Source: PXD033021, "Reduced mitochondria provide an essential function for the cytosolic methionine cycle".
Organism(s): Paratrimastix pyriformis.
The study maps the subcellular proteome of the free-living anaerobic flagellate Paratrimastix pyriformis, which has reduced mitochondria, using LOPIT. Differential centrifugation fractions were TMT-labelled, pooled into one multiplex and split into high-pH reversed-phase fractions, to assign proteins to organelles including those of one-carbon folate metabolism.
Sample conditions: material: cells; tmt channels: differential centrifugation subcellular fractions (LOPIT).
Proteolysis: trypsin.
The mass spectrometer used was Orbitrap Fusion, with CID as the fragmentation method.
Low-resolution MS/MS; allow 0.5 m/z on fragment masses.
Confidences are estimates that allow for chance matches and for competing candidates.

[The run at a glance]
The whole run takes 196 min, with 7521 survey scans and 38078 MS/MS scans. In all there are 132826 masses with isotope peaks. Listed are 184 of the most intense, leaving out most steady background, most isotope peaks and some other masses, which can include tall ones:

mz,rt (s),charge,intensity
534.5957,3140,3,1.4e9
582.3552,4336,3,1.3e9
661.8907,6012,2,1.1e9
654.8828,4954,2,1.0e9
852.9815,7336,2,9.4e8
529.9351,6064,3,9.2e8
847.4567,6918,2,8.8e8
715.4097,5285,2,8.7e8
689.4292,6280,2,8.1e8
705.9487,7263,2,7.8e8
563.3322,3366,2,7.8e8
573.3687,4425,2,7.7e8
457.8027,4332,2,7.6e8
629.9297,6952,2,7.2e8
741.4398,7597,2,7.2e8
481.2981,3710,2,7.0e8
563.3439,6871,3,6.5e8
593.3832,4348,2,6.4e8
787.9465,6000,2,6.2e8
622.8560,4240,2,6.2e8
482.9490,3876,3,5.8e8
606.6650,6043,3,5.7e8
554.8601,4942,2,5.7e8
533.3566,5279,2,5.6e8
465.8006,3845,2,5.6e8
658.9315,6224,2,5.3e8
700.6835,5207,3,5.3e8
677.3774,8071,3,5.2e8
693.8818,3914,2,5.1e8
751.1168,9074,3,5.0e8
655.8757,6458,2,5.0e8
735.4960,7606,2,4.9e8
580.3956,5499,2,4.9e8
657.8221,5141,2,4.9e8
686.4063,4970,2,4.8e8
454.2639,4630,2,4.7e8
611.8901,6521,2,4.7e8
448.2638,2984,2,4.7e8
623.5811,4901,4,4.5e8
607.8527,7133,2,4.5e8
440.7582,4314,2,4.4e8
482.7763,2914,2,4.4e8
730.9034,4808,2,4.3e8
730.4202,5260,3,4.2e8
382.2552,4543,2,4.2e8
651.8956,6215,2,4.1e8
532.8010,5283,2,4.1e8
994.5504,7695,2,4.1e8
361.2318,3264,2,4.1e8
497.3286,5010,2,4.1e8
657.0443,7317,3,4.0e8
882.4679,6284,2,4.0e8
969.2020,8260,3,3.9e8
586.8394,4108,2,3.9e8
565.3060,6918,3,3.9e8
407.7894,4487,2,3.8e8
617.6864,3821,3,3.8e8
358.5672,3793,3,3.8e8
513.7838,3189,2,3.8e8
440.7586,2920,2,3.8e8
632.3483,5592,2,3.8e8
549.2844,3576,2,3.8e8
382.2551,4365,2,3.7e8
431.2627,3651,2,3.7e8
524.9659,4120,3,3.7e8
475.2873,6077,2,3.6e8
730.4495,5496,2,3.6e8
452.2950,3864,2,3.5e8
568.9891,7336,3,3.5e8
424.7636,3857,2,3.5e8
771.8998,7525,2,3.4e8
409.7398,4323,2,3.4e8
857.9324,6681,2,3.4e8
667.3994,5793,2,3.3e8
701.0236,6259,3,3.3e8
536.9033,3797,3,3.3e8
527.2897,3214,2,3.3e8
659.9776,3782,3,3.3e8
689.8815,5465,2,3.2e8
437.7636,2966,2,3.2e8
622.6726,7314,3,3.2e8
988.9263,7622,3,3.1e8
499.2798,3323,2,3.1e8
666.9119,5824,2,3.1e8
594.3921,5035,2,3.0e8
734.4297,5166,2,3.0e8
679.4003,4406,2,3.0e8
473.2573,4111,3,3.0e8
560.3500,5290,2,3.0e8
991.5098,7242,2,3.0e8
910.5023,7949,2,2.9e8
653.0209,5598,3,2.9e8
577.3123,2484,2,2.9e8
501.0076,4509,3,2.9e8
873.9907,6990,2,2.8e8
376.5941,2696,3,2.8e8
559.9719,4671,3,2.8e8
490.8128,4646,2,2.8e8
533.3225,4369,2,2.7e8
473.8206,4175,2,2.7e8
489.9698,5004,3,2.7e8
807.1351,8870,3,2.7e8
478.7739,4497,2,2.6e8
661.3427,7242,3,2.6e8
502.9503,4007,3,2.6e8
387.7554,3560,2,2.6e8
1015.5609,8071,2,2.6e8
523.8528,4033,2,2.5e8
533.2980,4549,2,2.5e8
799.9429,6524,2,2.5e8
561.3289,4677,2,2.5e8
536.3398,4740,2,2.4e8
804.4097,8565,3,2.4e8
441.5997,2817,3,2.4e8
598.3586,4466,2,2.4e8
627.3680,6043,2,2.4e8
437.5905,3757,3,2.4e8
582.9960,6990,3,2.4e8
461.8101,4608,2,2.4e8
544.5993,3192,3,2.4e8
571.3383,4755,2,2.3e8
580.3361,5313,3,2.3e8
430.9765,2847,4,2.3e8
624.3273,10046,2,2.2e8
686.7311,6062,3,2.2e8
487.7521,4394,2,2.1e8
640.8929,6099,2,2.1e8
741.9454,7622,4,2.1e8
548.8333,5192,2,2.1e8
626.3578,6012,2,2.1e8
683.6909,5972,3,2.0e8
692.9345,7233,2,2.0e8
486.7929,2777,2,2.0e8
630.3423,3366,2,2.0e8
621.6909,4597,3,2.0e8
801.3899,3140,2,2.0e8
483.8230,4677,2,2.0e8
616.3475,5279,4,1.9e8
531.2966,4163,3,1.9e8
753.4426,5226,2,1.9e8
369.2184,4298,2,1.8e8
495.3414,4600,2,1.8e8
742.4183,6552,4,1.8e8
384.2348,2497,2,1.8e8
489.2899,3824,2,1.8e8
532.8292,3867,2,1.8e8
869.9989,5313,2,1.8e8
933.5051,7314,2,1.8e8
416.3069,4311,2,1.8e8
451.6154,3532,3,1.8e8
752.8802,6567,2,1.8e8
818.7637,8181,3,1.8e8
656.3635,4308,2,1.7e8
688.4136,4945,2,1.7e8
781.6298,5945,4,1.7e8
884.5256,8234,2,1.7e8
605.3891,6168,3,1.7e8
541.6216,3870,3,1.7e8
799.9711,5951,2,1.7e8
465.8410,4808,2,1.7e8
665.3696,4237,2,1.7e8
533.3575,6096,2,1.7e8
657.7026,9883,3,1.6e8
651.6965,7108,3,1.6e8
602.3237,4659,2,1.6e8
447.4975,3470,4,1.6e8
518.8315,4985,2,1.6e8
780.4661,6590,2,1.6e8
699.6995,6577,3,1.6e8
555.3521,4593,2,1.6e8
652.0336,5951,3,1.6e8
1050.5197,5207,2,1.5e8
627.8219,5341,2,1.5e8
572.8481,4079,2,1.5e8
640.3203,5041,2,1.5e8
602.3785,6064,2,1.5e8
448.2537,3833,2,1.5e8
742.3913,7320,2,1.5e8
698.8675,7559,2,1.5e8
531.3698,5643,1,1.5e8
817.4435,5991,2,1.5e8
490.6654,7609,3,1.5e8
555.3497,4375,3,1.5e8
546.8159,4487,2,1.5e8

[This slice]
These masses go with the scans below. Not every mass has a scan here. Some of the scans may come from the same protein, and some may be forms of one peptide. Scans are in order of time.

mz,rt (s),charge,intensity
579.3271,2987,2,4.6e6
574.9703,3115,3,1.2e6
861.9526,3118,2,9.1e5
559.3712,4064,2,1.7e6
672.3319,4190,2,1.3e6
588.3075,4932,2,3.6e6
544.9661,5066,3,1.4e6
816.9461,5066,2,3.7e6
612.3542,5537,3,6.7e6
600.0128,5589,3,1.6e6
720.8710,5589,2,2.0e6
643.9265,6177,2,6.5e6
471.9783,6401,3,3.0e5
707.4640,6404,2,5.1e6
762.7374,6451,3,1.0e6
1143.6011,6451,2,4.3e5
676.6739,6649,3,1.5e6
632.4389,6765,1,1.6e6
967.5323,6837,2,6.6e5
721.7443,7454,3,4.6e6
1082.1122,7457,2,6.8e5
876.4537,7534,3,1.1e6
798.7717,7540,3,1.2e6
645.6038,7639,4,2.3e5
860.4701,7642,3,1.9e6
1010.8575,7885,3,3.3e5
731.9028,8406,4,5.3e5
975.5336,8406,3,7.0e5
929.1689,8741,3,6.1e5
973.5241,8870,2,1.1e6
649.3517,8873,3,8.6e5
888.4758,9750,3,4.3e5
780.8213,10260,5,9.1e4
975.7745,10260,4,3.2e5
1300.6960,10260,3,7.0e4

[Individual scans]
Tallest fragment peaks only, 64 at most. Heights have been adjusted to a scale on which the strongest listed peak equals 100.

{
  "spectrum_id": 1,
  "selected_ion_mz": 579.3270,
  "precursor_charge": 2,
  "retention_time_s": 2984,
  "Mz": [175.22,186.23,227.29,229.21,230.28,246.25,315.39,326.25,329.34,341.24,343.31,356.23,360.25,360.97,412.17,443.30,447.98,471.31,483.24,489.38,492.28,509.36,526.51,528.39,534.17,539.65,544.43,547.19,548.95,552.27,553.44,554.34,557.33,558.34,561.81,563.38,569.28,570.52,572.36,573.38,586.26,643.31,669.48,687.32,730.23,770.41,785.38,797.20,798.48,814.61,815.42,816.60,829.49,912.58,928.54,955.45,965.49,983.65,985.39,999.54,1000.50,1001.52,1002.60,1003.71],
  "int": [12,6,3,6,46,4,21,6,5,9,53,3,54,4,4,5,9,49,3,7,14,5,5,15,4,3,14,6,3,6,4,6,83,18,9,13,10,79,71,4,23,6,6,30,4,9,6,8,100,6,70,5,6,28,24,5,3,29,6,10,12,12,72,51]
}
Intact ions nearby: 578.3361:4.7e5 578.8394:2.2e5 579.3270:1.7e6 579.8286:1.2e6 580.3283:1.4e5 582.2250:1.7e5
Call: (+229.16)-LQTPENAR, near certain, 99%
Source protein: Pre-mRNA-processing factor 6 (PAPYR_10088, A0ABQ8U8E7)
Annotation: 175.22 (y1), 229.21 (y2-NH3), 246.25 (y2), 315.39 (a1), 343.31 (b1), 360.25 (y3), 443.30 (a2), 471.31 (b2), 489.38 (y4), 544.43 (a3), 554.34 (b3-H2O), 569.28 (y5-NH3), 570.52 (prec-H2O 2+), 572.36 (b3), 573.38 (b3 iso1), 586.26 (y5), 669.48 (b4), 687.32 (y6), 798.48 (b5), 815.42 (y7), 816.60 (y7 iso1), 912.58 (b6), 965.49 (b7-H2O), 983.65 (b7)

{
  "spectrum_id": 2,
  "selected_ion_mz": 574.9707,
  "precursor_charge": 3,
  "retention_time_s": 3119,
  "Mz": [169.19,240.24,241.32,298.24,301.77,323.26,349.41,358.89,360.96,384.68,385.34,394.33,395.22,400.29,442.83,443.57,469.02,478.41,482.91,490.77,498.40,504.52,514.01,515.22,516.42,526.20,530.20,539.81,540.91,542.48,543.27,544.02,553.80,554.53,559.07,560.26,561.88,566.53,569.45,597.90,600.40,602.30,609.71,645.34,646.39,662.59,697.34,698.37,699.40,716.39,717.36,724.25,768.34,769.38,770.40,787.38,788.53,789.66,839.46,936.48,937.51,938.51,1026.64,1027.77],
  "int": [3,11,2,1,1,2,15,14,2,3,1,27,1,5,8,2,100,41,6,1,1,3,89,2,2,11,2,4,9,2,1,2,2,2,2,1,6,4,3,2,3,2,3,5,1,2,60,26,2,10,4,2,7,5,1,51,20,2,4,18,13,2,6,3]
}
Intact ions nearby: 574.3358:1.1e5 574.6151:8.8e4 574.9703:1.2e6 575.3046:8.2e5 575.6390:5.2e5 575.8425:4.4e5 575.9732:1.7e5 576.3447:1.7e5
Call: (+229.16)-QSAEAAPAAPAEPQR, near certain, 99%
Source protein: Acyl-CoA-binding protein (PAPYR_9084, A0ABQ8U9A5)
Annotation: 349.41 (y6 2+), 358.89 (b5 2+), 384.68 (y7 2+), 394.33 (b6 2+), 400.29 (y3), 442.83 (b7 2+), 469.02 (y9 2+), 478.41 (b8 2+), 514.01 (b9 2+), 516.42 (b3), 539.81 (y11 2+), 600.40 (y5), 645.34 (b4), 646.39 (b4 iso1), 697.34 (y6), 716.39 (b5), 717.36 (b5 iso1), 768.34 (y7), 787.38 (b6), 788.53 (b6 iso1), 839.46 (y8), 936.48 (y9), 1026.64 (b9), 1027.77 (b9 iso1)

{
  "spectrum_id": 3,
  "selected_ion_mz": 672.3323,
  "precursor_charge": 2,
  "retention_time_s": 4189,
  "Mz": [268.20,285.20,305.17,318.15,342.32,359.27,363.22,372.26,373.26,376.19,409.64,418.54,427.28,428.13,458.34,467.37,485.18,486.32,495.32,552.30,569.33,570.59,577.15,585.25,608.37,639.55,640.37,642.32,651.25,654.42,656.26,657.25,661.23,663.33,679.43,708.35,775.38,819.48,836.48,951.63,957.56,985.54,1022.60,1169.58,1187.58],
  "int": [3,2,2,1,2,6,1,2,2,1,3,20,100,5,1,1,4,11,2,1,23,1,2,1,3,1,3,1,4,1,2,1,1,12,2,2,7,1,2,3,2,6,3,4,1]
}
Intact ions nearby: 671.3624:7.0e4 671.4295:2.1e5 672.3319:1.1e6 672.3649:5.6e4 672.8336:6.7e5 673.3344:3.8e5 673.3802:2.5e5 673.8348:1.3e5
Call: unassigned

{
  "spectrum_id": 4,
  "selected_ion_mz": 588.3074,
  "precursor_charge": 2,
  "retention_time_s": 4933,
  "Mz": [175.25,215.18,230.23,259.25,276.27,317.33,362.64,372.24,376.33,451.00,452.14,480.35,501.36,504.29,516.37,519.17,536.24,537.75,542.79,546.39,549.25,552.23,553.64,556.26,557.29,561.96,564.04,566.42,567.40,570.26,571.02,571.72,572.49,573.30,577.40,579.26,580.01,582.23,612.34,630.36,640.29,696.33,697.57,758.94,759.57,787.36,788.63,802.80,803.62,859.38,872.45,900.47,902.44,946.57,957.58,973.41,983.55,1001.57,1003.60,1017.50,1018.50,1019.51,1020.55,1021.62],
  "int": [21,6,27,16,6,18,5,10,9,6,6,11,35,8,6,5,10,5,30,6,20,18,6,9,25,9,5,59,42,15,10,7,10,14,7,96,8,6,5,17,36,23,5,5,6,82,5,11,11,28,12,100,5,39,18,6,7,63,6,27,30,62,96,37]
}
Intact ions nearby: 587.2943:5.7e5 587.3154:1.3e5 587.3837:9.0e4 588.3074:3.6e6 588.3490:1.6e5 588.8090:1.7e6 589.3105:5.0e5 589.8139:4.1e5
Call: (+229.16)-SYC(+57.02)FLTR, near certain, 99%
Source protein: UPF0505 protein C16orf62 (PAPYR_9680, A0ABQ8UAL4)
Annotation: 175.25 (y1), 276.27 (y2), 317.33 (b1), 372.24 (y3-NH3), 480.35 (b2), 536.24 (y4), 579.26 (prec-H2O 2+), 612.34 (a3), 640.29 (b3), 696.33 (y5), 787.36 (b4), 859.38 (y6), 872.45 (a5), 900.47 (b5), 973.41 (a6), 983.55 (b6-H2O), 1001.57 (b6)

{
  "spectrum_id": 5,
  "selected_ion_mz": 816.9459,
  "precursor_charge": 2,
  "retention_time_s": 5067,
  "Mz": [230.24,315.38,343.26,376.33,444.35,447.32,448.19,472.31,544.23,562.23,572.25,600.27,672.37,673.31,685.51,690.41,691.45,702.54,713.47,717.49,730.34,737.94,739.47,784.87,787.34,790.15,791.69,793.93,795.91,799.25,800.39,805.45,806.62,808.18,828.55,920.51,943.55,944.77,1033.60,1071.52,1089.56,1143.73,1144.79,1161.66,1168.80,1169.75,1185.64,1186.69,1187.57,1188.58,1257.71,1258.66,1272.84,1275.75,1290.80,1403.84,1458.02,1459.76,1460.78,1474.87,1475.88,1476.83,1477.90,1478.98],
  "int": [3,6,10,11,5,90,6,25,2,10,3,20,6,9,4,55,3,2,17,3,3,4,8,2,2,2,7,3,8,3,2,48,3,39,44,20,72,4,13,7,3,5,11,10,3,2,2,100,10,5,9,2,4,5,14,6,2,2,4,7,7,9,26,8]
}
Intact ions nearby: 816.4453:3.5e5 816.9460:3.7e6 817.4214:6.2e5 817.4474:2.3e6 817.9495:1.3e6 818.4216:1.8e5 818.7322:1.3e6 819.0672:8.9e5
Call: (+229.16)-LEQLDDQDAK(+229.16), near certain, 99%
Source protein: UPF0505 protein C16orf62 (PAPYR_9680, A0ABQ8UAL4)
Annotation: 315.38 (a1), 343.26 (b1), 376.33 (y1), 444.35 (a2), 447.32 (y2), 448.19 (y2 iso1), 472.31 (b2), 562.23 (y3), 600.27 (b3), 672.37 (y4-H2O), 685.51 (a4), 690.41 (y4), 691.45 (y4 iso1), 713.47 (b4), 805.45 (y5), 806.62 (y5 iso1), 808.18 (prec-H2O 2+), 828.55 (b5), 920.51 (y6), 943.55 (b6), 1033.60 (y7), 1071.52 (b7), 1143.73 (y8-H2O), 1161.66 (y8), 1186.69 (b8), 1187.57 (b8 iso1), 1257.71 (b9), 1258.66 (b9 iso1), 1290.80 (y9)

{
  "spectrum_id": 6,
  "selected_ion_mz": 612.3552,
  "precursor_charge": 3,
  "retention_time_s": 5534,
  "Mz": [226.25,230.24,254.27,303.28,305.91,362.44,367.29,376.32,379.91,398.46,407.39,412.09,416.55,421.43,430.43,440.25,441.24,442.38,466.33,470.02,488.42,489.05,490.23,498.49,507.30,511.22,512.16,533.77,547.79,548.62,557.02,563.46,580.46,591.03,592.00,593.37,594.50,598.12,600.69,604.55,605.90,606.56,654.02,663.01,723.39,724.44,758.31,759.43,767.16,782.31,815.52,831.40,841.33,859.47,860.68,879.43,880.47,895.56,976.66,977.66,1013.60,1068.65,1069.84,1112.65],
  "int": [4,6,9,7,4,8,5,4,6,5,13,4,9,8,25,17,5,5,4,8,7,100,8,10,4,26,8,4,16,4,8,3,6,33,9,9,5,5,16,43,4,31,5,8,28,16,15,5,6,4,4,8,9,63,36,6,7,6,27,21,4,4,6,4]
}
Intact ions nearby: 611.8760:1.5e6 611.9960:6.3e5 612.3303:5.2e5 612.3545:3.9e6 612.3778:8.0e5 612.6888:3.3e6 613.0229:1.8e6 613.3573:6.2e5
Call: (+229.16)-FIGGPGTPGVLVAHQR, near certain, 99%
Source protein: Cysteine desulfurase (PAPYR_6160, A0ABQ8UIG4)
Annotation: 303.28 (y2), 362.44 (y6 2+), 430.43 (y13 3+ or b7 2+), 440.25 (y3), 441.24 (y3 iso1), 470.02 (b8-H2O 2+), 489.05 (y9 2+), 498.49 (b9-H2O 2+), 507.30 (b9 2+), 511.22 (y4), 512.16 (y4 iso1), 547.79 (b10-H2O 2+), 557.02 (b10 2+), 593.37 (y5-NH3), 604.55 (b4 or b11-H2O 2+), 606.56 (prec-H2O 3+), 663.01 (b12 2+), 723.39 (y6), 724.44 (y6 iso1), 758.31 (b6), 759.43 (b6 iso1), 767.16 (b14 2+), 831.40 (b15 2+ or a7), 841.33 (b7-H2O), 859.47 (b7), 879.43 (y8), 976.66 (y9), 977.66 (y9 iso1), 1013.60 (b9), 1112.65 (b10)

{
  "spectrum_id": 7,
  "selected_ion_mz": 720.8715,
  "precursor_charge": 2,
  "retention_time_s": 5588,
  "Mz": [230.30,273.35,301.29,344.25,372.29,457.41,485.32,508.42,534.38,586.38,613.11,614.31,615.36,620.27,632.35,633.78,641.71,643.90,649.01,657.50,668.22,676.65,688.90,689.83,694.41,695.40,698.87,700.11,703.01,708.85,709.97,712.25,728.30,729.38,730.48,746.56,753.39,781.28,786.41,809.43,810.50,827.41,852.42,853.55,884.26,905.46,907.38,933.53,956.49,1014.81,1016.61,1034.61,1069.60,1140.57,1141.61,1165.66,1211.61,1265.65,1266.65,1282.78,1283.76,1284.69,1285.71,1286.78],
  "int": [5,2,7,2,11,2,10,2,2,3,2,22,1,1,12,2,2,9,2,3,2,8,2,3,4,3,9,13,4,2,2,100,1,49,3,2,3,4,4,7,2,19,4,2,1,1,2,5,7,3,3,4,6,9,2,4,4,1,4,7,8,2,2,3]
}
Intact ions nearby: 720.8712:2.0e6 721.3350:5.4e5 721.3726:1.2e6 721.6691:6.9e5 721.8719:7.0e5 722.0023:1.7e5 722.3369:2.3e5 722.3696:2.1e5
Call: (+229.16)-AALEN(+0.98)GFTMTR, near certain, 99%
Source protein: CN hydrolase domain-containing protein (PAPYR_8887, A0ABQ8U9Q8)
Annotation: 273.35 (a1), 301.29 (b1), 344.25 (a2), 372.29 (b2), 457.41 (a3), 485.32 (b3), 586.38 (a4), 614.31 (b4), 615.36 (b4 iso1), 694.41 (y6-H2O), 729.38 (b5), 730.48 (b5 iso1), 786.41 (b6), 809.43 (y7-H2O), 810.50 (y7-H2O iso1), 827.41 (y7), 933.53 (b7), 956.49 (y8), 1016.61 (b8-H2O), 1034.61 (b8), 1069.60 (y9), 1140.57 (y10), 1141.61 (y10 iso1), 1165.66 (b9), 1266.65 (b10)

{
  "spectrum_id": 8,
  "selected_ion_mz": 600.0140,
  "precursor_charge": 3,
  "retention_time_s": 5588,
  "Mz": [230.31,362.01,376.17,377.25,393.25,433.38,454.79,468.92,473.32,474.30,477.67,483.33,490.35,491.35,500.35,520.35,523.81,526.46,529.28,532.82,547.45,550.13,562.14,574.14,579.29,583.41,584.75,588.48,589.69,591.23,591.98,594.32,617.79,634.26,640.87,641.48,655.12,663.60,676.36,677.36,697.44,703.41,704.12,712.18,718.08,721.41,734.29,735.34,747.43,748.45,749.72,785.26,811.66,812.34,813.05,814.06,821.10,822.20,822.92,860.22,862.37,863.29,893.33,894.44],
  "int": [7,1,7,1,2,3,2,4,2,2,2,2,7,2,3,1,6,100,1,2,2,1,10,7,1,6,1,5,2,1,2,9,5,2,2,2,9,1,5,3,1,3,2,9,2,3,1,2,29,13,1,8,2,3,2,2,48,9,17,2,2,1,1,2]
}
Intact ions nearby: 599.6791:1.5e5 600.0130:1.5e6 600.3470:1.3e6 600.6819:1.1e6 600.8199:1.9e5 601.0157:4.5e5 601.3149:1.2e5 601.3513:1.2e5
Call: (+229.16)-YK(+229.16)WDAWNK(+229.16), near certain, 99%
Source protein: Acyl-CoA-binding protein (PAPYR_9084, A0ABQ8U9A5)
Annotation: 376.17 (y1), 377.25 (y1 iso1), 473.32 (y2-NH3), 490.35 (y2), 491.35 (y2 iso1), 526.46 (b4 2+), 562.14 (b5 2+), 594.32 (prec-H2O 3+), 655.12 (b6 2+), 676.36 (y3), 677.36 (y3 iso1), 712.18 (b7 2+), 747.43 (y4), 748.45 (y4 iso1), 862.37 (y5), 863.29 (y5 iso1)

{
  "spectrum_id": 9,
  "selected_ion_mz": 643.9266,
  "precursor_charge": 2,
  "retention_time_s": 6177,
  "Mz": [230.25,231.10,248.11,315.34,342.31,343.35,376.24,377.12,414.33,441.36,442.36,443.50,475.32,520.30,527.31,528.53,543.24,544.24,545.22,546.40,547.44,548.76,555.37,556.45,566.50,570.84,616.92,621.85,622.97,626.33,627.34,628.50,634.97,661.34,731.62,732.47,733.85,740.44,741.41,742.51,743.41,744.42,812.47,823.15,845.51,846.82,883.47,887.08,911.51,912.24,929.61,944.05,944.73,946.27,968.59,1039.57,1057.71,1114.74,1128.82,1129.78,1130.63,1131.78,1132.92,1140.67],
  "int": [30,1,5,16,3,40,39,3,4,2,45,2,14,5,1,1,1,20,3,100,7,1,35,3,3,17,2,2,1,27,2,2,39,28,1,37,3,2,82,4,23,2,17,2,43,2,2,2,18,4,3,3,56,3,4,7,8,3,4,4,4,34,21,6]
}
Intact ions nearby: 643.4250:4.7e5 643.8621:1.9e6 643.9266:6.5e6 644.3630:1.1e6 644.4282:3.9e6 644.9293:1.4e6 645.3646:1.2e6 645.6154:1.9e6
Call: (+229.16)-IVLADAVK(+229.16), near certain, 99%
Source protein: Pre-mRNA-processing factor 6 (PAPYR_10088, A0ABQ8U8E7)
Annotation: 315.34 (a1), 343.35 (b1), 376.24 (y1), 377.12 (y1 iso1), 414.33 (a2), 442.36 (b2), 443.50 (b2 iso1), 475.32 (y2), 546.40 (y3), 547.44 (y3 iso1), 555.37 (b3), 556.45 (b3 iso1), 626.33 (b4), 627.34 (b4 iso1), 634.97 (prec-H2O 2+), 661.34 (y4), 732.47 (y5), 741.41 (b5), 742.51 (b5 iso1), 812.47 (b6), 845.51 (y6), 911.51 (b7), 944.73 (y7)

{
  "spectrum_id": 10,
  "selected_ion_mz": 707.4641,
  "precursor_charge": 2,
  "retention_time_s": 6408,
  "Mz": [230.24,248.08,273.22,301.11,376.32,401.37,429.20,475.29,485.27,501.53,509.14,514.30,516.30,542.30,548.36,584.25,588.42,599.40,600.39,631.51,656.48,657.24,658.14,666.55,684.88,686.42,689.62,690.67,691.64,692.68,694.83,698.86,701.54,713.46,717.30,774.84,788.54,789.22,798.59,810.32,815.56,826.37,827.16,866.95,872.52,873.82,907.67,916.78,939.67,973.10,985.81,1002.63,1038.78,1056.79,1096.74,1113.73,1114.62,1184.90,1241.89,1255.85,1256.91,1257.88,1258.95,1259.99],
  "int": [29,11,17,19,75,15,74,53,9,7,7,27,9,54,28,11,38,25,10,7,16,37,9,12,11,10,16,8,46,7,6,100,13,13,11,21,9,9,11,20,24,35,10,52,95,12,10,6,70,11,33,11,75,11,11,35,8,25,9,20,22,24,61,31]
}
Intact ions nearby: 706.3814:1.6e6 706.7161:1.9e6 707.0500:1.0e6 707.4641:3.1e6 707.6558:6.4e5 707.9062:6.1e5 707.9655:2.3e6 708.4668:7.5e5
Call: (+229.16)-AQIGNLLVK(+229.16), near certain, 99%
Source protein: UPF0505 protein C16orf62 (PAPYR_9680, A0ABQ8UAL4)
Annotation: 273.22 (a1), 301.11 (b1), 376.32 (y1), 401.37 (a2), 429.20 (b2), 475.29 (y2), 514.30 (a3), 542.30 (b3), 588.42 (y3), 599.40 (b4), 600.39 (b4 iso1), 698.86 (prec-H2O 2+), 701.54 (y4), 713.46 (b5), 798.59 (y5-NH3 or a6), 815.56 (y5), 826.37 (b6), 872.52 (y6), 939.67 (b7), 985.81 (y7), 1038.78 (b8), 1096.74 (y8-NH3), 1113.73 (y8), 1114.62 (y8 iso1)

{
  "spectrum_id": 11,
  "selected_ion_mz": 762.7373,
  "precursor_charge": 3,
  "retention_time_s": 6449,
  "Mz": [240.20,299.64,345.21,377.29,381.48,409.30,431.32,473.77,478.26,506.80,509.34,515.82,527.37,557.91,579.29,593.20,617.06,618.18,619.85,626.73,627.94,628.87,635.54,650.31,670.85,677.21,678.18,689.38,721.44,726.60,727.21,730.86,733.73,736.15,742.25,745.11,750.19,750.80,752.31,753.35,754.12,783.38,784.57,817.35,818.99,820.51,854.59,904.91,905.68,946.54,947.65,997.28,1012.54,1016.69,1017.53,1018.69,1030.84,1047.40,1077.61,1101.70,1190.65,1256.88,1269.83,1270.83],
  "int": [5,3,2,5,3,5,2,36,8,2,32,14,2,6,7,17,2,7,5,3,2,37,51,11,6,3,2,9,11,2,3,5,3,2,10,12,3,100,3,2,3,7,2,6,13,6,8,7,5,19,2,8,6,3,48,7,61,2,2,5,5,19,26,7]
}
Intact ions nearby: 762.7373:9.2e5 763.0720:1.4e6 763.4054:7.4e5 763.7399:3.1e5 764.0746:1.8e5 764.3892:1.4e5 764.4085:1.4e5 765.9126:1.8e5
Call: (+229.16)-DLC(+57.02)AQEAPAAPLVAATTTTR, near certain, 99%
Source protein: Cell surface protein (PAPYR_6974, A0ABQ8UHX6)
Annotation: 345.21 (b1), 377.29 (y3), 473.77 (b6 2+), 478.26 (y4), 509.34 (b7 2+), 515.82 (y10 2+), 579.29 (y5), 593.20 (b9 2+), 628.87 (b10 2+), 635.54 (y13 2+), 650.31 (y6), 670.85 (y14 2+), 689.38 (b4), 721.44 (y7), 817.35 (b5), 818.99 (b14 2+), 820.51 (y8), 854.59 (b15 2+), 946.54 (b6), 947.65 (b6 iso1), 1017.53 (b7), 1018.69 (b7 iso1), 1030.84 (y10), 1101.70 (y11), 1256.88 (b10), 1269.83 (y13), 1270.83 (y13 iso1)

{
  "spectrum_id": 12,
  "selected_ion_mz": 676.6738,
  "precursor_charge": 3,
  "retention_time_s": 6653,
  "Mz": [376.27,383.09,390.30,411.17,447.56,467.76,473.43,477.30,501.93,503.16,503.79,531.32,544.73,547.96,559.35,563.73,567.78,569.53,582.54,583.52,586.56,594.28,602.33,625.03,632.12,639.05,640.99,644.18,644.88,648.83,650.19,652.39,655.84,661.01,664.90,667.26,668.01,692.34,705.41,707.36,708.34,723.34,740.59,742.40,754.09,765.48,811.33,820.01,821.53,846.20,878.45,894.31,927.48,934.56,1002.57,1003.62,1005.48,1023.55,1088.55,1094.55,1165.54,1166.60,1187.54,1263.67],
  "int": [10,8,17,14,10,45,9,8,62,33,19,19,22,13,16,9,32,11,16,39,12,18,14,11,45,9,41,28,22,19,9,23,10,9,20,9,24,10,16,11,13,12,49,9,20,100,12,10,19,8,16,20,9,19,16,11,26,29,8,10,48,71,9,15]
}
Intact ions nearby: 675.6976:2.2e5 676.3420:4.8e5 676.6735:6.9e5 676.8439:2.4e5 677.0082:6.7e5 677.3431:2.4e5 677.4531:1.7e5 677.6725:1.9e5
Call: no confident match

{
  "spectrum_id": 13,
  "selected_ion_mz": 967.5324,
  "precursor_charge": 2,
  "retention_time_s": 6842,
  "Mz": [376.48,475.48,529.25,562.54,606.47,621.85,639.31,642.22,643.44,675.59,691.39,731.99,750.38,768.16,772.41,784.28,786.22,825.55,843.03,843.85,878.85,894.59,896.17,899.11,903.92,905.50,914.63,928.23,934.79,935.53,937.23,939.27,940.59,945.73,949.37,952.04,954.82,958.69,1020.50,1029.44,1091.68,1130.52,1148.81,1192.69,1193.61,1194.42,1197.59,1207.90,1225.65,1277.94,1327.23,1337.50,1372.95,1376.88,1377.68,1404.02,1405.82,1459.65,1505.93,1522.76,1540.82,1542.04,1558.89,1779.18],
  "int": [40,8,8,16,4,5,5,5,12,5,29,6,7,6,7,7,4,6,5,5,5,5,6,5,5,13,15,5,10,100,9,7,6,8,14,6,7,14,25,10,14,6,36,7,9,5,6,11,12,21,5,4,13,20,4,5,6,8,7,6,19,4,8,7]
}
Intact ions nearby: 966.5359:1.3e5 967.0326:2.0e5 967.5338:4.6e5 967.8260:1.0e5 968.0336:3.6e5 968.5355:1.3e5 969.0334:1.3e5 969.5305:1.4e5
Call: TITLEVEGADTIESVK(+229.16), near certain, 99%
Source protein: Ubiquitin-60S ribosomal protein L40 (PAPYR_2168, A0ABQ8UVH7)
Annotation: 376.48 (y1), 475.48 (y2), 562.54 (y3), 691.39 (y4), 825.55 (b8-H2O), 905.50 (y6), 914.63 (b9), 958.69 (prec-H2O 2+), 1020.50 (y7), 1029.44 (b10), 1091.68 (y8), 1148.81 (y9), 1225.65 (b12-H2O), 1277.94 (y10), 1372.95 (b13), 1376.88 (y11), 1459.65 (b14), 1505.93 (y12), 1540.82 (b15-H2O), 1558.89 (b15)

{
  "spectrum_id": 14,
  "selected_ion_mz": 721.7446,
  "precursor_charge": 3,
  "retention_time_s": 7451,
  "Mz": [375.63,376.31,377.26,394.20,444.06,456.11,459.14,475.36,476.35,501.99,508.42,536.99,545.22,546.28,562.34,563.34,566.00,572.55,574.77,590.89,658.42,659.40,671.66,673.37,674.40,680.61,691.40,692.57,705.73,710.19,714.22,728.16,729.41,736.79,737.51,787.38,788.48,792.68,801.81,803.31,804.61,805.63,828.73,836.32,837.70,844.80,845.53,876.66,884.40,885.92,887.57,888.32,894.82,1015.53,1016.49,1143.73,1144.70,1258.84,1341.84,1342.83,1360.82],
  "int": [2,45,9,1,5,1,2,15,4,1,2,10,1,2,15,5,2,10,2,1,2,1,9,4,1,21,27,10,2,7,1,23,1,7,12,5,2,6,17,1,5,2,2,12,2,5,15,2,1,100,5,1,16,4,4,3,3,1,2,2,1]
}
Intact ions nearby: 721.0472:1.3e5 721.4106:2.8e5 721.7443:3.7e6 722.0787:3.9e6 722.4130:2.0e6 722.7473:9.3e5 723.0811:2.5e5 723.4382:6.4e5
Against scan 13, the neutral mass is about 229.16 Da heavier. The peaks in common include that scan's y1, y2, y3 and y4. Shifted by that mass: that scan's b9 to 1143.73.
Call: (+229.16)-TITLEVEGADTIESVK(+229.16), near certain, 99%
Source protein: Ubiquitin-60S ribosomal protein L40 (PAPYR_2168, A0ABQ8UVH7)
Annotation: 376.31 (y1), 377.26 (y1 iso1), 475.36 (y2), 476.35 (y2 iso1), 536.99 (b8 2+), 562.34 (y3), 572.55 (b9 2+), 658.42 (b4), 659.40 (b4 iso1), 673.37 (y4-H2O), 674.40 (y4-H2O iso1), 680.61 (b11 2+), 691.40 (y4), 692.57 (y4 iso1), 728.16 (b12-H2O 2+), 736.79 (b12 2+), 804.61 (y5), 805.63 (y5 iso1), 836.32 (b14-H2O 2+ or b14-NH3 2+), 844.80 (b14 2+), 885.92 (b15-H2O 2+), 887.57 (y6-H2O), 894.82 (b15 2+), 1015.53 (b7), 1143.73 (b9), 1144.70 (b9 iso1)

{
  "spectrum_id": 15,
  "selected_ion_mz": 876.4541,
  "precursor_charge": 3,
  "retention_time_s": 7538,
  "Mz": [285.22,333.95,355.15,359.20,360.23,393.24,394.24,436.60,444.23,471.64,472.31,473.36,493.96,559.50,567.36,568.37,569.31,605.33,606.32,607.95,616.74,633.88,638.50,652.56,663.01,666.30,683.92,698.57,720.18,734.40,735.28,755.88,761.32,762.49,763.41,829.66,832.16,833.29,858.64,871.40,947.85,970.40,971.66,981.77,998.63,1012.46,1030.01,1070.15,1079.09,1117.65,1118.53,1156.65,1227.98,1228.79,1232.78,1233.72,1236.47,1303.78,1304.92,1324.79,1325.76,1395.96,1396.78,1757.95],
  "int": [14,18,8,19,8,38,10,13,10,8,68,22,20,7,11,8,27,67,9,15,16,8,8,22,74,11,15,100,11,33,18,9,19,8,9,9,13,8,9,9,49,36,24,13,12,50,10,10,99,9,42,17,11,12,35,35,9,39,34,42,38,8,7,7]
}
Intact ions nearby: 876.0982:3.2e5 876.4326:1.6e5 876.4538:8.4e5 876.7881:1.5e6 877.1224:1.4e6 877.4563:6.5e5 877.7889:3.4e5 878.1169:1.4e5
Call: (+229.16)-ELPPPPSGLDAPAWVHEPDFAR, near certain, 99%
Source protein: Cysteine desulfurase (PAPYR_6160, A0ABQ8UIG4)
Annotation: 285.22 (b3 2+), 333.95 (b4 2+), 359.20 (b1), 393.24 (y3), 394.24 (y3 iso1), 444.23 (a2), 472.31 (b2), 473.36 (b2 iso1), 559.50 (b9 2+), 569.31 (b3), 605.33 (y5), 606.32 (y5 iso1), 638.50 (a4), 652.56 (b11 2+), 663.01 (y11 2+), 666.30 (b4), 698.57 (y12 2+), 734.40 (y6), 735.28 (y6 iso1), 755.88 (y13 2+), 763.41 (b5), 829.66 (b14 2+), 832.16 (y15-H2O 2+), 871.40 (y7), 947.85 (b16 2+), 970.40 (y8), 981.77 (y18 2+), 1012.46 (b17 2+), 1030.01 (y19 2+), 1117.65 (b9), 1118.53 (b19 2+), 1156.65 (y9), 1232.78 (b10), 1303.78 (b11), 1304.92 (b11 iso1), 1324.79 (y11), 1325.76 (y11 iso1)

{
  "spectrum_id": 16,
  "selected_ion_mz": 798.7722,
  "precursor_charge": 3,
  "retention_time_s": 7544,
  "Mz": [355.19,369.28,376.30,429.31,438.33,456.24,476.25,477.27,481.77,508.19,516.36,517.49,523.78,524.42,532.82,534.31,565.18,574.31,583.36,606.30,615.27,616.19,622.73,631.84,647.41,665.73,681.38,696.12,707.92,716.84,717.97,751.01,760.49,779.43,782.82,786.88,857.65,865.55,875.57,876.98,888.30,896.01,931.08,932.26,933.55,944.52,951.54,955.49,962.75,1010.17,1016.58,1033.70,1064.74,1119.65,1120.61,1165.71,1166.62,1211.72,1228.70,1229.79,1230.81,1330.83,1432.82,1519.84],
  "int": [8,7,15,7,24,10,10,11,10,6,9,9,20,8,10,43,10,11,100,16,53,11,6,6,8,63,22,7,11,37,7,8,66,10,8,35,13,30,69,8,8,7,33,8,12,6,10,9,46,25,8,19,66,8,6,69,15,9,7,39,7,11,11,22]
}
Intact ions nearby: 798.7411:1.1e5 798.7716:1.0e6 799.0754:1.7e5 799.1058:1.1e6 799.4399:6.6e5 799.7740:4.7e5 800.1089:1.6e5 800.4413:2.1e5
Call: (+229.16)-EFEGSATITPVASPLMGTK(+229.16), near certain, 99%
Source protein: C2 domain-containing protein (PAPYR_5047, A0ABQ8UQL4)
Annotation: 376.30 (y1), 438.33 (y6 2+), 477.27 (y2), 481.77 (y7 2+), 516.36 (y3-H2O), 517.49 (y8 2+ or y3-NH3), 532.82 (b8 2+), 534.31 (y3), 574.31 (b9-H2O 2+), 583.36 (b9 2+), 615.27 (y10 2+), 631.84 (b10 2+), 647.41 (y4-H2O), 665.73 (y11 2+), 681.38 (b11 2+), 707.92 (b12-H2O 2+), 716.84 (b12 2+), 760.49 (b13 2+), 779.43 (b5), 857.65 (y6-H2O), 865.55 (b15 2+), 875.57 (y6), 931.08 (b16 2+), 933.55 (b7-H2O), 951.54 (b7), 962.75 (y7), 1016.58 (y8-NH3), 1033.70 (y8), 1064.74 (b8), 1165.71 (b9), 1166.62 (b9 iso1), 1229.79 (y10), 1230.81 (y10 iso1), 1330.83 (y11), 1432.82 (b12), 1519.84 (b13)

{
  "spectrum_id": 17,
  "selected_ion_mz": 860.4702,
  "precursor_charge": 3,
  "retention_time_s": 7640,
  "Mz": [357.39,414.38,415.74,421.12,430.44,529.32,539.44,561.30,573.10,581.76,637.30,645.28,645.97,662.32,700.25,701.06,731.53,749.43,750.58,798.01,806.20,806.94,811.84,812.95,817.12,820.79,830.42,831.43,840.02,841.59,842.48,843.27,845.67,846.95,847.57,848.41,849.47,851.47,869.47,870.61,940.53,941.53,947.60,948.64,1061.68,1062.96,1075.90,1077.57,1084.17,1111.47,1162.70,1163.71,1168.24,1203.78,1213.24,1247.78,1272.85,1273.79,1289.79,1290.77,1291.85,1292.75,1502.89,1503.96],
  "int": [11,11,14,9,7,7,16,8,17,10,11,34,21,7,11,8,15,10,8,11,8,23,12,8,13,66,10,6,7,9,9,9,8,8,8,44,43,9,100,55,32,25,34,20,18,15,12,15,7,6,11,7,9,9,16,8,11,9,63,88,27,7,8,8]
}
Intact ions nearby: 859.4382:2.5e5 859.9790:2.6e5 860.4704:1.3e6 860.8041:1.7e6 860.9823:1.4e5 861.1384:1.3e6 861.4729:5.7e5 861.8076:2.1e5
Call: (+229.16)-ALFTSVVNTQPDHAPGWVALAR, near certain, 99%
Source protein: Pre-mRNA-processing factor 6 (PAPYR_10088, A0ABQ8U8E7)
Annotation: 414.38 (b2), 529.32 (y5), 561.30 (b3), 645.28 (y12 2+), 662.32 (b4), 749.43 (b5), 817.12 (y15 2+), 820.79 (b13 2+), 830.42 (b6-H2O), 831.43 (b6-H2O iso1), 846.95 (b14-H2O 2+), 848.41 (b6), 851.47 (y8-H2O), 869.47 (y8), 870.61 (y8 iso1), 940.53 (y9), 947.60 (b7), 948.64 (b7 iso1), 1061.68 (b8), 1075.90 (b18 2+), 1077.57 (y10), 1162.70 (b9), 1163.71 (b9 iso1), 1289.79 (y12), 1290.77 (b10), 1291.85 (b10 iso1), 1502.89 (b12), 1503.96 (b12 iso1)

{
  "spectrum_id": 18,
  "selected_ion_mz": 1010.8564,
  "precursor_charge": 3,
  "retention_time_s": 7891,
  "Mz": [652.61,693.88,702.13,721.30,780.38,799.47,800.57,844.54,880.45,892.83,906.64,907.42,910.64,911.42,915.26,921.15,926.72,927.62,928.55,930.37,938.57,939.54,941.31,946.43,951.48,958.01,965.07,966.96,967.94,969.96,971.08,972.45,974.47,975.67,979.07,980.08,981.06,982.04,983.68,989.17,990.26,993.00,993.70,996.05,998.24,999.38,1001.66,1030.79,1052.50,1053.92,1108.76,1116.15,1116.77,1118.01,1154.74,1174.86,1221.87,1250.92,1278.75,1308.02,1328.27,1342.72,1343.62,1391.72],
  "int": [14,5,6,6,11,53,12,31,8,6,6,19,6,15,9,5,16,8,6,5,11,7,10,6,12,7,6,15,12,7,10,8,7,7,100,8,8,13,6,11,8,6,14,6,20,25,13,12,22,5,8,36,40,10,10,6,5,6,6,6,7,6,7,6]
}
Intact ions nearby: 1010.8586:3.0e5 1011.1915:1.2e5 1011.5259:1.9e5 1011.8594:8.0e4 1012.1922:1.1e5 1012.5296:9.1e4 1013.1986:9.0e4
Call: no peptide assigned

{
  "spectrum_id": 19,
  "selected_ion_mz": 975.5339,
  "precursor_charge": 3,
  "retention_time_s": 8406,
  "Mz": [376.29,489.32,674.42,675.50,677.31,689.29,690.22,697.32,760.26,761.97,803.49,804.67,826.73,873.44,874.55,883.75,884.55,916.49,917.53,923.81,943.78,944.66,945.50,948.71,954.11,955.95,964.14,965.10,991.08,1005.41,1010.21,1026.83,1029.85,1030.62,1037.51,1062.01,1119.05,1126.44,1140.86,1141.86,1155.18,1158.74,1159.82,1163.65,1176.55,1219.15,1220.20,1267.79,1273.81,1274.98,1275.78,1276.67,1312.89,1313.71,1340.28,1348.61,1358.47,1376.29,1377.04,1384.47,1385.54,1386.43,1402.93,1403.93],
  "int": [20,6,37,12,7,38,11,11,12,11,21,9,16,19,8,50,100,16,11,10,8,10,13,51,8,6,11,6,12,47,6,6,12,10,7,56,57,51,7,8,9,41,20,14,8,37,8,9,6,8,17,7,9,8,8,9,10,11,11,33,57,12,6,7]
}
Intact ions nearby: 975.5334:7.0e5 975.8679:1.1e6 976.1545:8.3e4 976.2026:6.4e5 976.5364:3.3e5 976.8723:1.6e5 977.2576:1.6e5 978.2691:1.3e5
Call: (+229.16)-AWSDAIYK(+229.16)EEDELLEGQIK(+229.16), near certain, 99%
Source protein: Cell surface protein (PAPYR_6974, A0ABQ8UHX6)
Annotation: 376.29 (y1), 489.32 (y2), 674.42 (y4), 675.50 (y4 iso1), 689.29 (b4), 690.22 (b4 iso1), 697.32 (b8 2+), 760.26 (b5), 761.97 (b9 2+), 803.49 (y5), 804.67 (y5 iso1), 826.73 (b10 2+), 873.44 (b6), 874.55 (b6 iso1), 883.75 (b11 2+), 916.49 (y6), 917.53 (y6 iso1), 945.50 (y12 2+), 948.71 (b12 2+), 1005.41 (b13 2+), 1026.83 (y13 2+), 1062.01 (b14 2+), 1119.05 (y15 2+), 1126.44 (b15 2+), 1158.74 (y8), 1159.82 (y8 iso1), 1176.55 (y16 2+), 1273.81 (y9), 1312.89 (y18 2+), 1402.93 (y10)

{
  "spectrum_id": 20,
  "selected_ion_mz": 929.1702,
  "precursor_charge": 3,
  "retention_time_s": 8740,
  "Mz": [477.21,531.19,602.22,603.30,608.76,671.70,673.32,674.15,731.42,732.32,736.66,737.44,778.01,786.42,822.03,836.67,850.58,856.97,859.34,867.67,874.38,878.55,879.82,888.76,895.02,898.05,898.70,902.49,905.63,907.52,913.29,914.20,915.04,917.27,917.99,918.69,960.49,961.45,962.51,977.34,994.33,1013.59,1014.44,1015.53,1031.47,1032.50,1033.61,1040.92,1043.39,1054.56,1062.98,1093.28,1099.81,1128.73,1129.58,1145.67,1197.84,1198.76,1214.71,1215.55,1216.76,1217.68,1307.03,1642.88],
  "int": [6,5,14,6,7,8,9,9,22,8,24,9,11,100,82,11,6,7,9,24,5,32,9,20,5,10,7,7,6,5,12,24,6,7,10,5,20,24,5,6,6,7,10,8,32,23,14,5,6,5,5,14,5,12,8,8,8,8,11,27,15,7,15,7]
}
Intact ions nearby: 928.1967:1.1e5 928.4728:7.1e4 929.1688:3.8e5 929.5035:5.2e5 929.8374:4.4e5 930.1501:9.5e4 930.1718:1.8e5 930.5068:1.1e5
Call: (+229.16)-TSIAALDNLSQQVAIATQENEALR, near certain, 99%
Source protein: Uncharacterized protein (PAPYR_11323, A0ABQ8U871)
Annotation: 531.19 (b3), 602.22 (y5 or b4), 673.32 (b5), 731.42 (y6), 732.32 (y6 iso1), 736.66 (b12 2+), 859.34 (y7), 913.29 (b16 2+), 960.49 (y8), 1014.44 (y9-NH3), 1031.47 (y9), 1032.50 (y9 iso1), 1128.73 (b9), 1129.58 (b9 iso1), 1215.55 (y11 or b10)

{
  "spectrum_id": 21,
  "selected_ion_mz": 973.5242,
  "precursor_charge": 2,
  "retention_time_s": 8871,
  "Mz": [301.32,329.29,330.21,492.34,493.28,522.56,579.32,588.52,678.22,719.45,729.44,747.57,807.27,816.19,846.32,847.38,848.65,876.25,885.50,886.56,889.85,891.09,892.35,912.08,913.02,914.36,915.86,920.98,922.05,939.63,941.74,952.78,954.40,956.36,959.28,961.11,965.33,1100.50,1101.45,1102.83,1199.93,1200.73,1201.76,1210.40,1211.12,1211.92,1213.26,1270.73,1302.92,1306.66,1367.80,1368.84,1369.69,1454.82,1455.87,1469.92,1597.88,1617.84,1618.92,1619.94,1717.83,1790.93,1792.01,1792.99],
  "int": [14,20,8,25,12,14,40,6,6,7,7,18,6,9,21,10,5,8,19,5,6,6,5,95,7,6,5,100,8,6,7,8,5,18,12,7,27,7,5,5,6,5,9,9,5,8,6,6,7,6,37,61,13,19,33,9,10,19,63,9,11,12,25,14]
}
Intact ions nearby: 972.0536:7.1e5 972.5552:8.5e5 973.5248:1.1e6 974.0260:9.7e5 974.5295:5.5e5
Call: (+229.16)-VYSPAVQSMLYGVFR, near certain, 99%
Source protein: UPF0505 protein C16orf62 (PAPYR_9680, A0ABQ8UAL4)
Annotation: 301.32 (a1), 329.29 (b1), 492.34 (b2), 579.32 (b3), 719.45 (a5), 729.44 (b5-H2O), 747.57 (b5), 885.50 (y7), 886.56 (y7 iso1), 954.40 (y8-H2O), 965.33 (prec-NH3 2+), 1100.50 (y9), 1101.45 (y9 iso1), 1270.73 (y11), 1367.80 (y12), 1454.82 (y13), 1617.84 (y14)

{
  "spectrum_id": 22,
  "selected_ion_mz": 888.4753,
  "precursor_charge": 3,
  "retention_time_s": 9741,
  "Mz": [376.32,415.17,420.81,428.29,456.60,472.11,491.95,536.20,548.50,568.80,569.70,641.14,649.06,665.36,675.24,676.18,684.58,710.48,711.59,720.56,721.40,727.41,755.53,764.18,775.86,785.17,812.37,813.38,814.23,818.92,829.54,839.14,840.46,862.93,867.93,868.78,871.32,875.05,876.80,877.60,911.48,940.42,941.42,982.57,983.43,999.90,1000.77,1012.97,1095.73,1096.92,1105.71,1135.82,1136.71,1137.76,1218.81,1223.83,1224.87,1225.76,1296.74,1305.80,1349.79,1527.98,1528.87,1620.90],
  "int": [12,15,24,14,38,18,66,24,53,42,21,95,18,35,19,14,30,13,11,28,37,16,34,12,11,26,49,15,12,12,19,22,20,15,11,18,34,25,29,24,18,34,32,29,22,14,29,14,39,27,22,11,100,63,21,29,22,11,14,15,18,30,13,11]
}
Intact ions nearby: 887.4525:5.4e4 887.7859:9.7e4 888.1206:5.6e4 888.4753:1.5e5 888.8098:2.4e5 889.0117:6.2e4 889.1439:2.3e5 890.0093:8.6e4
Call: no peptide assigned

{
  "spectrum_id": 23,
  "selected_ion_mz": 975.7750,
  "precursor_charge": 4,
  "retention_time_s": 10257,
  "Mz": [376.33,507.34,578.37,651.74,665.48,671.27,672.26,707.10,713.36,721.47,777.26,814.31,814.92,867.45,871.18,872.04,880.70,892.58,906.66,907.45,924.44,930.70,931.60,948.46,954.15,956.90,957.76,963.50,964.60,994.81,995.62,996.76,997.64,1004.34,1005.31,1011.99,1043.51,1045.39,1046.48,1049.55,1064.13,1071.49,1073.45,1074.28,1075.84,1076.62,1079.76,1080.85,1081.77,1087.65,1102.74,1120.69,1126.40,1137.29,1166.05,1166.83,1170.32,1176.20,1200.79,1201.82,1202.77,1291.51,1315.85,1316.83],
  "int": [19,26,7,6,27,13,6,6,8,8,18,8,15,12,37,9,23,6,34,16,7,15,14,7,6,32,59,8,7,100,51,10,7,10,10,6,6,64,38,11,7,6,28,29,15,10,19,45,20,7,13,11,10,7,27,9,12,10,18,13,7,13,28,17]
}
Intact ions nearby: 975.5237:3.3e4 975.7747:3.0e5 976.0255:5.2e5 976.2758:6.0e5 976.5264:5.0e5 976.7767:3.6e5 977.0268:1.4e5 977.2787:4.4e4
Call: (+229.16)-LEAQPVGYIDPSAGLATPMPGMATPVITNLSAMK(+229.16), near certain, 99%
Source protein: Pre-mRNA-processing factor 6 (PAPYR_10088, A0ABQ8U8E7)
Annotation: 376.33 (y1), 507.34 (y2), 578.37 (y3), 665.48 (y4), 707.10 (b11 2+), 867.45 (b6), 871.18 (b15 2+), 880.70 (y15 2+), 892.58 (y6), 906.66 (b7-H2O or b16 2+), 956.90 (b17 2+), 994.81 (y17 2+), 1045.39 (y18 2+), 1080.85 (y19 2+), 1087.65 (b8), 1137.29 (y20 2+), 1166.05 (y21 2+), 1200.79 (b9), 1201.82 (b9 iso1), 1315.85 (b10), 1316.83 (b10 iso1)

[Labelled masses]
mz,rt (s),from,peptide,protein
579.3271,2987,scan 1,(+229.16)-LQTPENAR,Pre-mRNA-processing factor 6 (A0ABQ8U8E7)
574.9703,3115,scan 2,(+229.16)-QSAEAAPAAPAEPQR,Acyl-CoA-binding protein (A0ABQ8U9A5)
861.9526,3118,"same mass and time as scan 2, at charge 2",(+229.16)-QSAEAAPAAPAEPQR,Acyl-CoA-binding protein (A0ABQ8U9A5)
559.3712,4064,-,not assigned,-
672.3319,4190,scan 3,not assigned,-
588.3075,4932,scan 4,(+229.16)-SYC(+57.02)FLTR,UPF0505 protein C16orf62 (A0ABQ8UAL4)
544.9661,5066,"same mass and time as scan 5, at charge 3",(+229.16)-LEQLDDQDAK(+229.16),UPF0505 protein C16orf62 (A0ABQ8UAL4)
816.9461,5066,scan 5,(+229.16)-LEQLDDQDAK(+229.16),UPF0505 protein C16orf62 (A0ABQ8UAL4)
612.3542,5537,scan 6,(+229.16)-FIGGPGTPGVLVAHQR,Cysteine desulfurase (A0ABQ8UIG4)
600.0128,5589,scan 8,(+229.16)-YK(+229.16)WDAWNK(+229.16),Acyl-CoA-binding protein (A0ABQ8U9A5)
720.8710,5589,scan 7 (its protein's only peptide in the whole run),(+229.16)-AALEN(+0.98)GFTMTR,CN hydrolase domain-containing protein (A0ABQ8U9Q8) (rests on one peptide)
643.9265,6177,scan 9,(+229.16)-IVLADAVK(+229.16),Pre-mRNA-processing factor 6 (A0ABQ8U8E7)
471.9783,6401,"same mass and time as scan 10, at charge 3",(+229.16)-AQIGNLLVK(+229.16),UPF0505 protein C16orf62 (A0ABQ8UAL4)
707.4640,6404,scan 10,(+229.16)-AQIGNLLVK(+229.16),UPF0505 protein C16orf62 (A0ABQ8UAL4)
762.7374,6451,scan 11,(+229.16)-DLC(+57.02)AQEAPAAPLVAATTTTR,Cell surface protein (A0ABQ8UHX6)
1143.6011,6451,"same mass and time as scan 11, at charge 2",(+229.16)-DLC(+57.02)AQEAPAAPLVAATTTTR,Cell surface protein (A0ABQ8UHX6)
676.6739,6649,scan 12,not assigned,-
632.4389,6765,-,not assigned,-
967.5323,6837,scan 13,TITLEVEGADTIESVK(+229.16),Ubiquitin-60S ribosomal protein L40 (A0ABQ8UVH7)
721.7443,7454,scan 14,(+229.16)-TITLEVEGADTIESVK(+229.16),Ubiquitin-60S ribosomal protein L40 (A0ABQ8UVH7)
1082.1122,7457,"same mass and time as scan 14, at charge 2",(+229.16)-TITLEVEGADTIESVK(+229.16),Ubiquitin-60S ribosomal protein L40 (A0ABQ8UVH7)
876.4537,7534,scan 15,(+229.16)-ELPPPPSGLDAPAWVHEPDFAR,Cysteine desulfurase (A0ABQ8UIG4)
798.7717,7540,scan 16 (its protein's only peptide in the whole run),(+229.16)-EFEGSATITPVASPLMGTK(+229.16),C2 domain-containing protein (A0ABQ8UQL4) (rests on one peptide)
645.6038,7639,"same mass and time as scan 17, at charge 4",(+229.16)-ALFTSVVNTQPDHAPGWVALAR,Pre-mRNA-processing factor 6 (A0ABQ8U8E7)
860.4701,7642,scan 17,(+229.16)-ALFTSVVNTQPDHAPGWVALAR,Pre-mRNA-processing factor 6 (A0ABQ8U8E7)
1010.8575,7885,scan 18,not assigned,-
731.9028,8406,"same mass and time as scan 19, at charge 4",(+229.16)-AWSDAIYK(+229.16)EEDELLEGQIK(+229.16),Cell surface protein (A0ABQ8UHX6)
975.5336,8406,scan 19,(+229.16)-AWSDAIYK(+229.16)EEDELLEGQIK(+229.16),Cell surface protein (A0ABQ8UHX6)
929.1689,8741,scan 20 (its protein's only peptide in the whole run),(+229.16)-TSIAALDNLSQQVAIATQENEALR,Uncharacterized protein (A0ABQ8U871) (rests on one peptide)
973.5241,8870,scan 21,(+229.16)-VYSPAVQSMLYGVFR,UPF0505 protein C16orf62 (A0ABQ8UAL4)
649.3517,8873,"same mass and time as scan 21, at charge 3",(+229.16)-VYSPAVQSMLYGVFR,UPF0505 protein C16orf62 (A0ABQ8UAL4)
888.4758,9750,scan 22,not assigned,-
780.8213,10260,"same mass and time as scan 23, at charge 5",(+229.16)-LEAQPVGYIDPSAGLATPMPGMATPVITNLSAMK(+229.16),Pre-mRNA-processing factor 6 (A0ABQ8U8E7)
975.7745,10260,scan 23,(+229.16)-LEAQPVGYIDPSAGLATPMPGMATPVITNLSAMK(+229.16),Pre-mRNA-processing factor 6 (A0ABQ8U8E7)
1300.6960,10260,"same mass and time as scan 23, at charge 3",(+229.16)-LEAQPVGYIDPSAGLATPMPGMATPVITNLSAMK(+229.16),Pre-mRNA-processing factor 6 (A0ABQ8U8E7)

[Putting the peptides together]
- Scans 1, 9, 17 and 23: 4 peptides of Pre-mRNA-processing factor 6 (PAPYR_10088, A0ABQ8U8E7). These scans cover residues 170-203, 255-276 and 311-326 of its 373 residues.
- Scans 2 and 8: 2 peptides of Acyl-CoA-binding protein (PAPYR_9084, A0ABQ8U9A5). These scans cover residues 123-137 and 193-200 of its 223 residues.
- Scans 4, 5, 10 and 21: 4 peptides of UPF0505 protein C16orf62 (PAPYR_9680, A0ABQ8UAL4). These scans cover residues 111-120, 250-256, 336-350 and 679-687 of its 1117 residues.
- Scans 6 and 15: 2 peptides of Cysteine desulfurase (PAPYR_6160, A0ABQ8UIG4). These scans cover residues 303-324 and 338-353 of its 590 residues.
- Scans 11 and 19: 2 peptides of Cell surface protein (PAPYR_6974, A0ABQ8UHX6). These scans cover residues 458-477 and 531-549 of its 857 residues.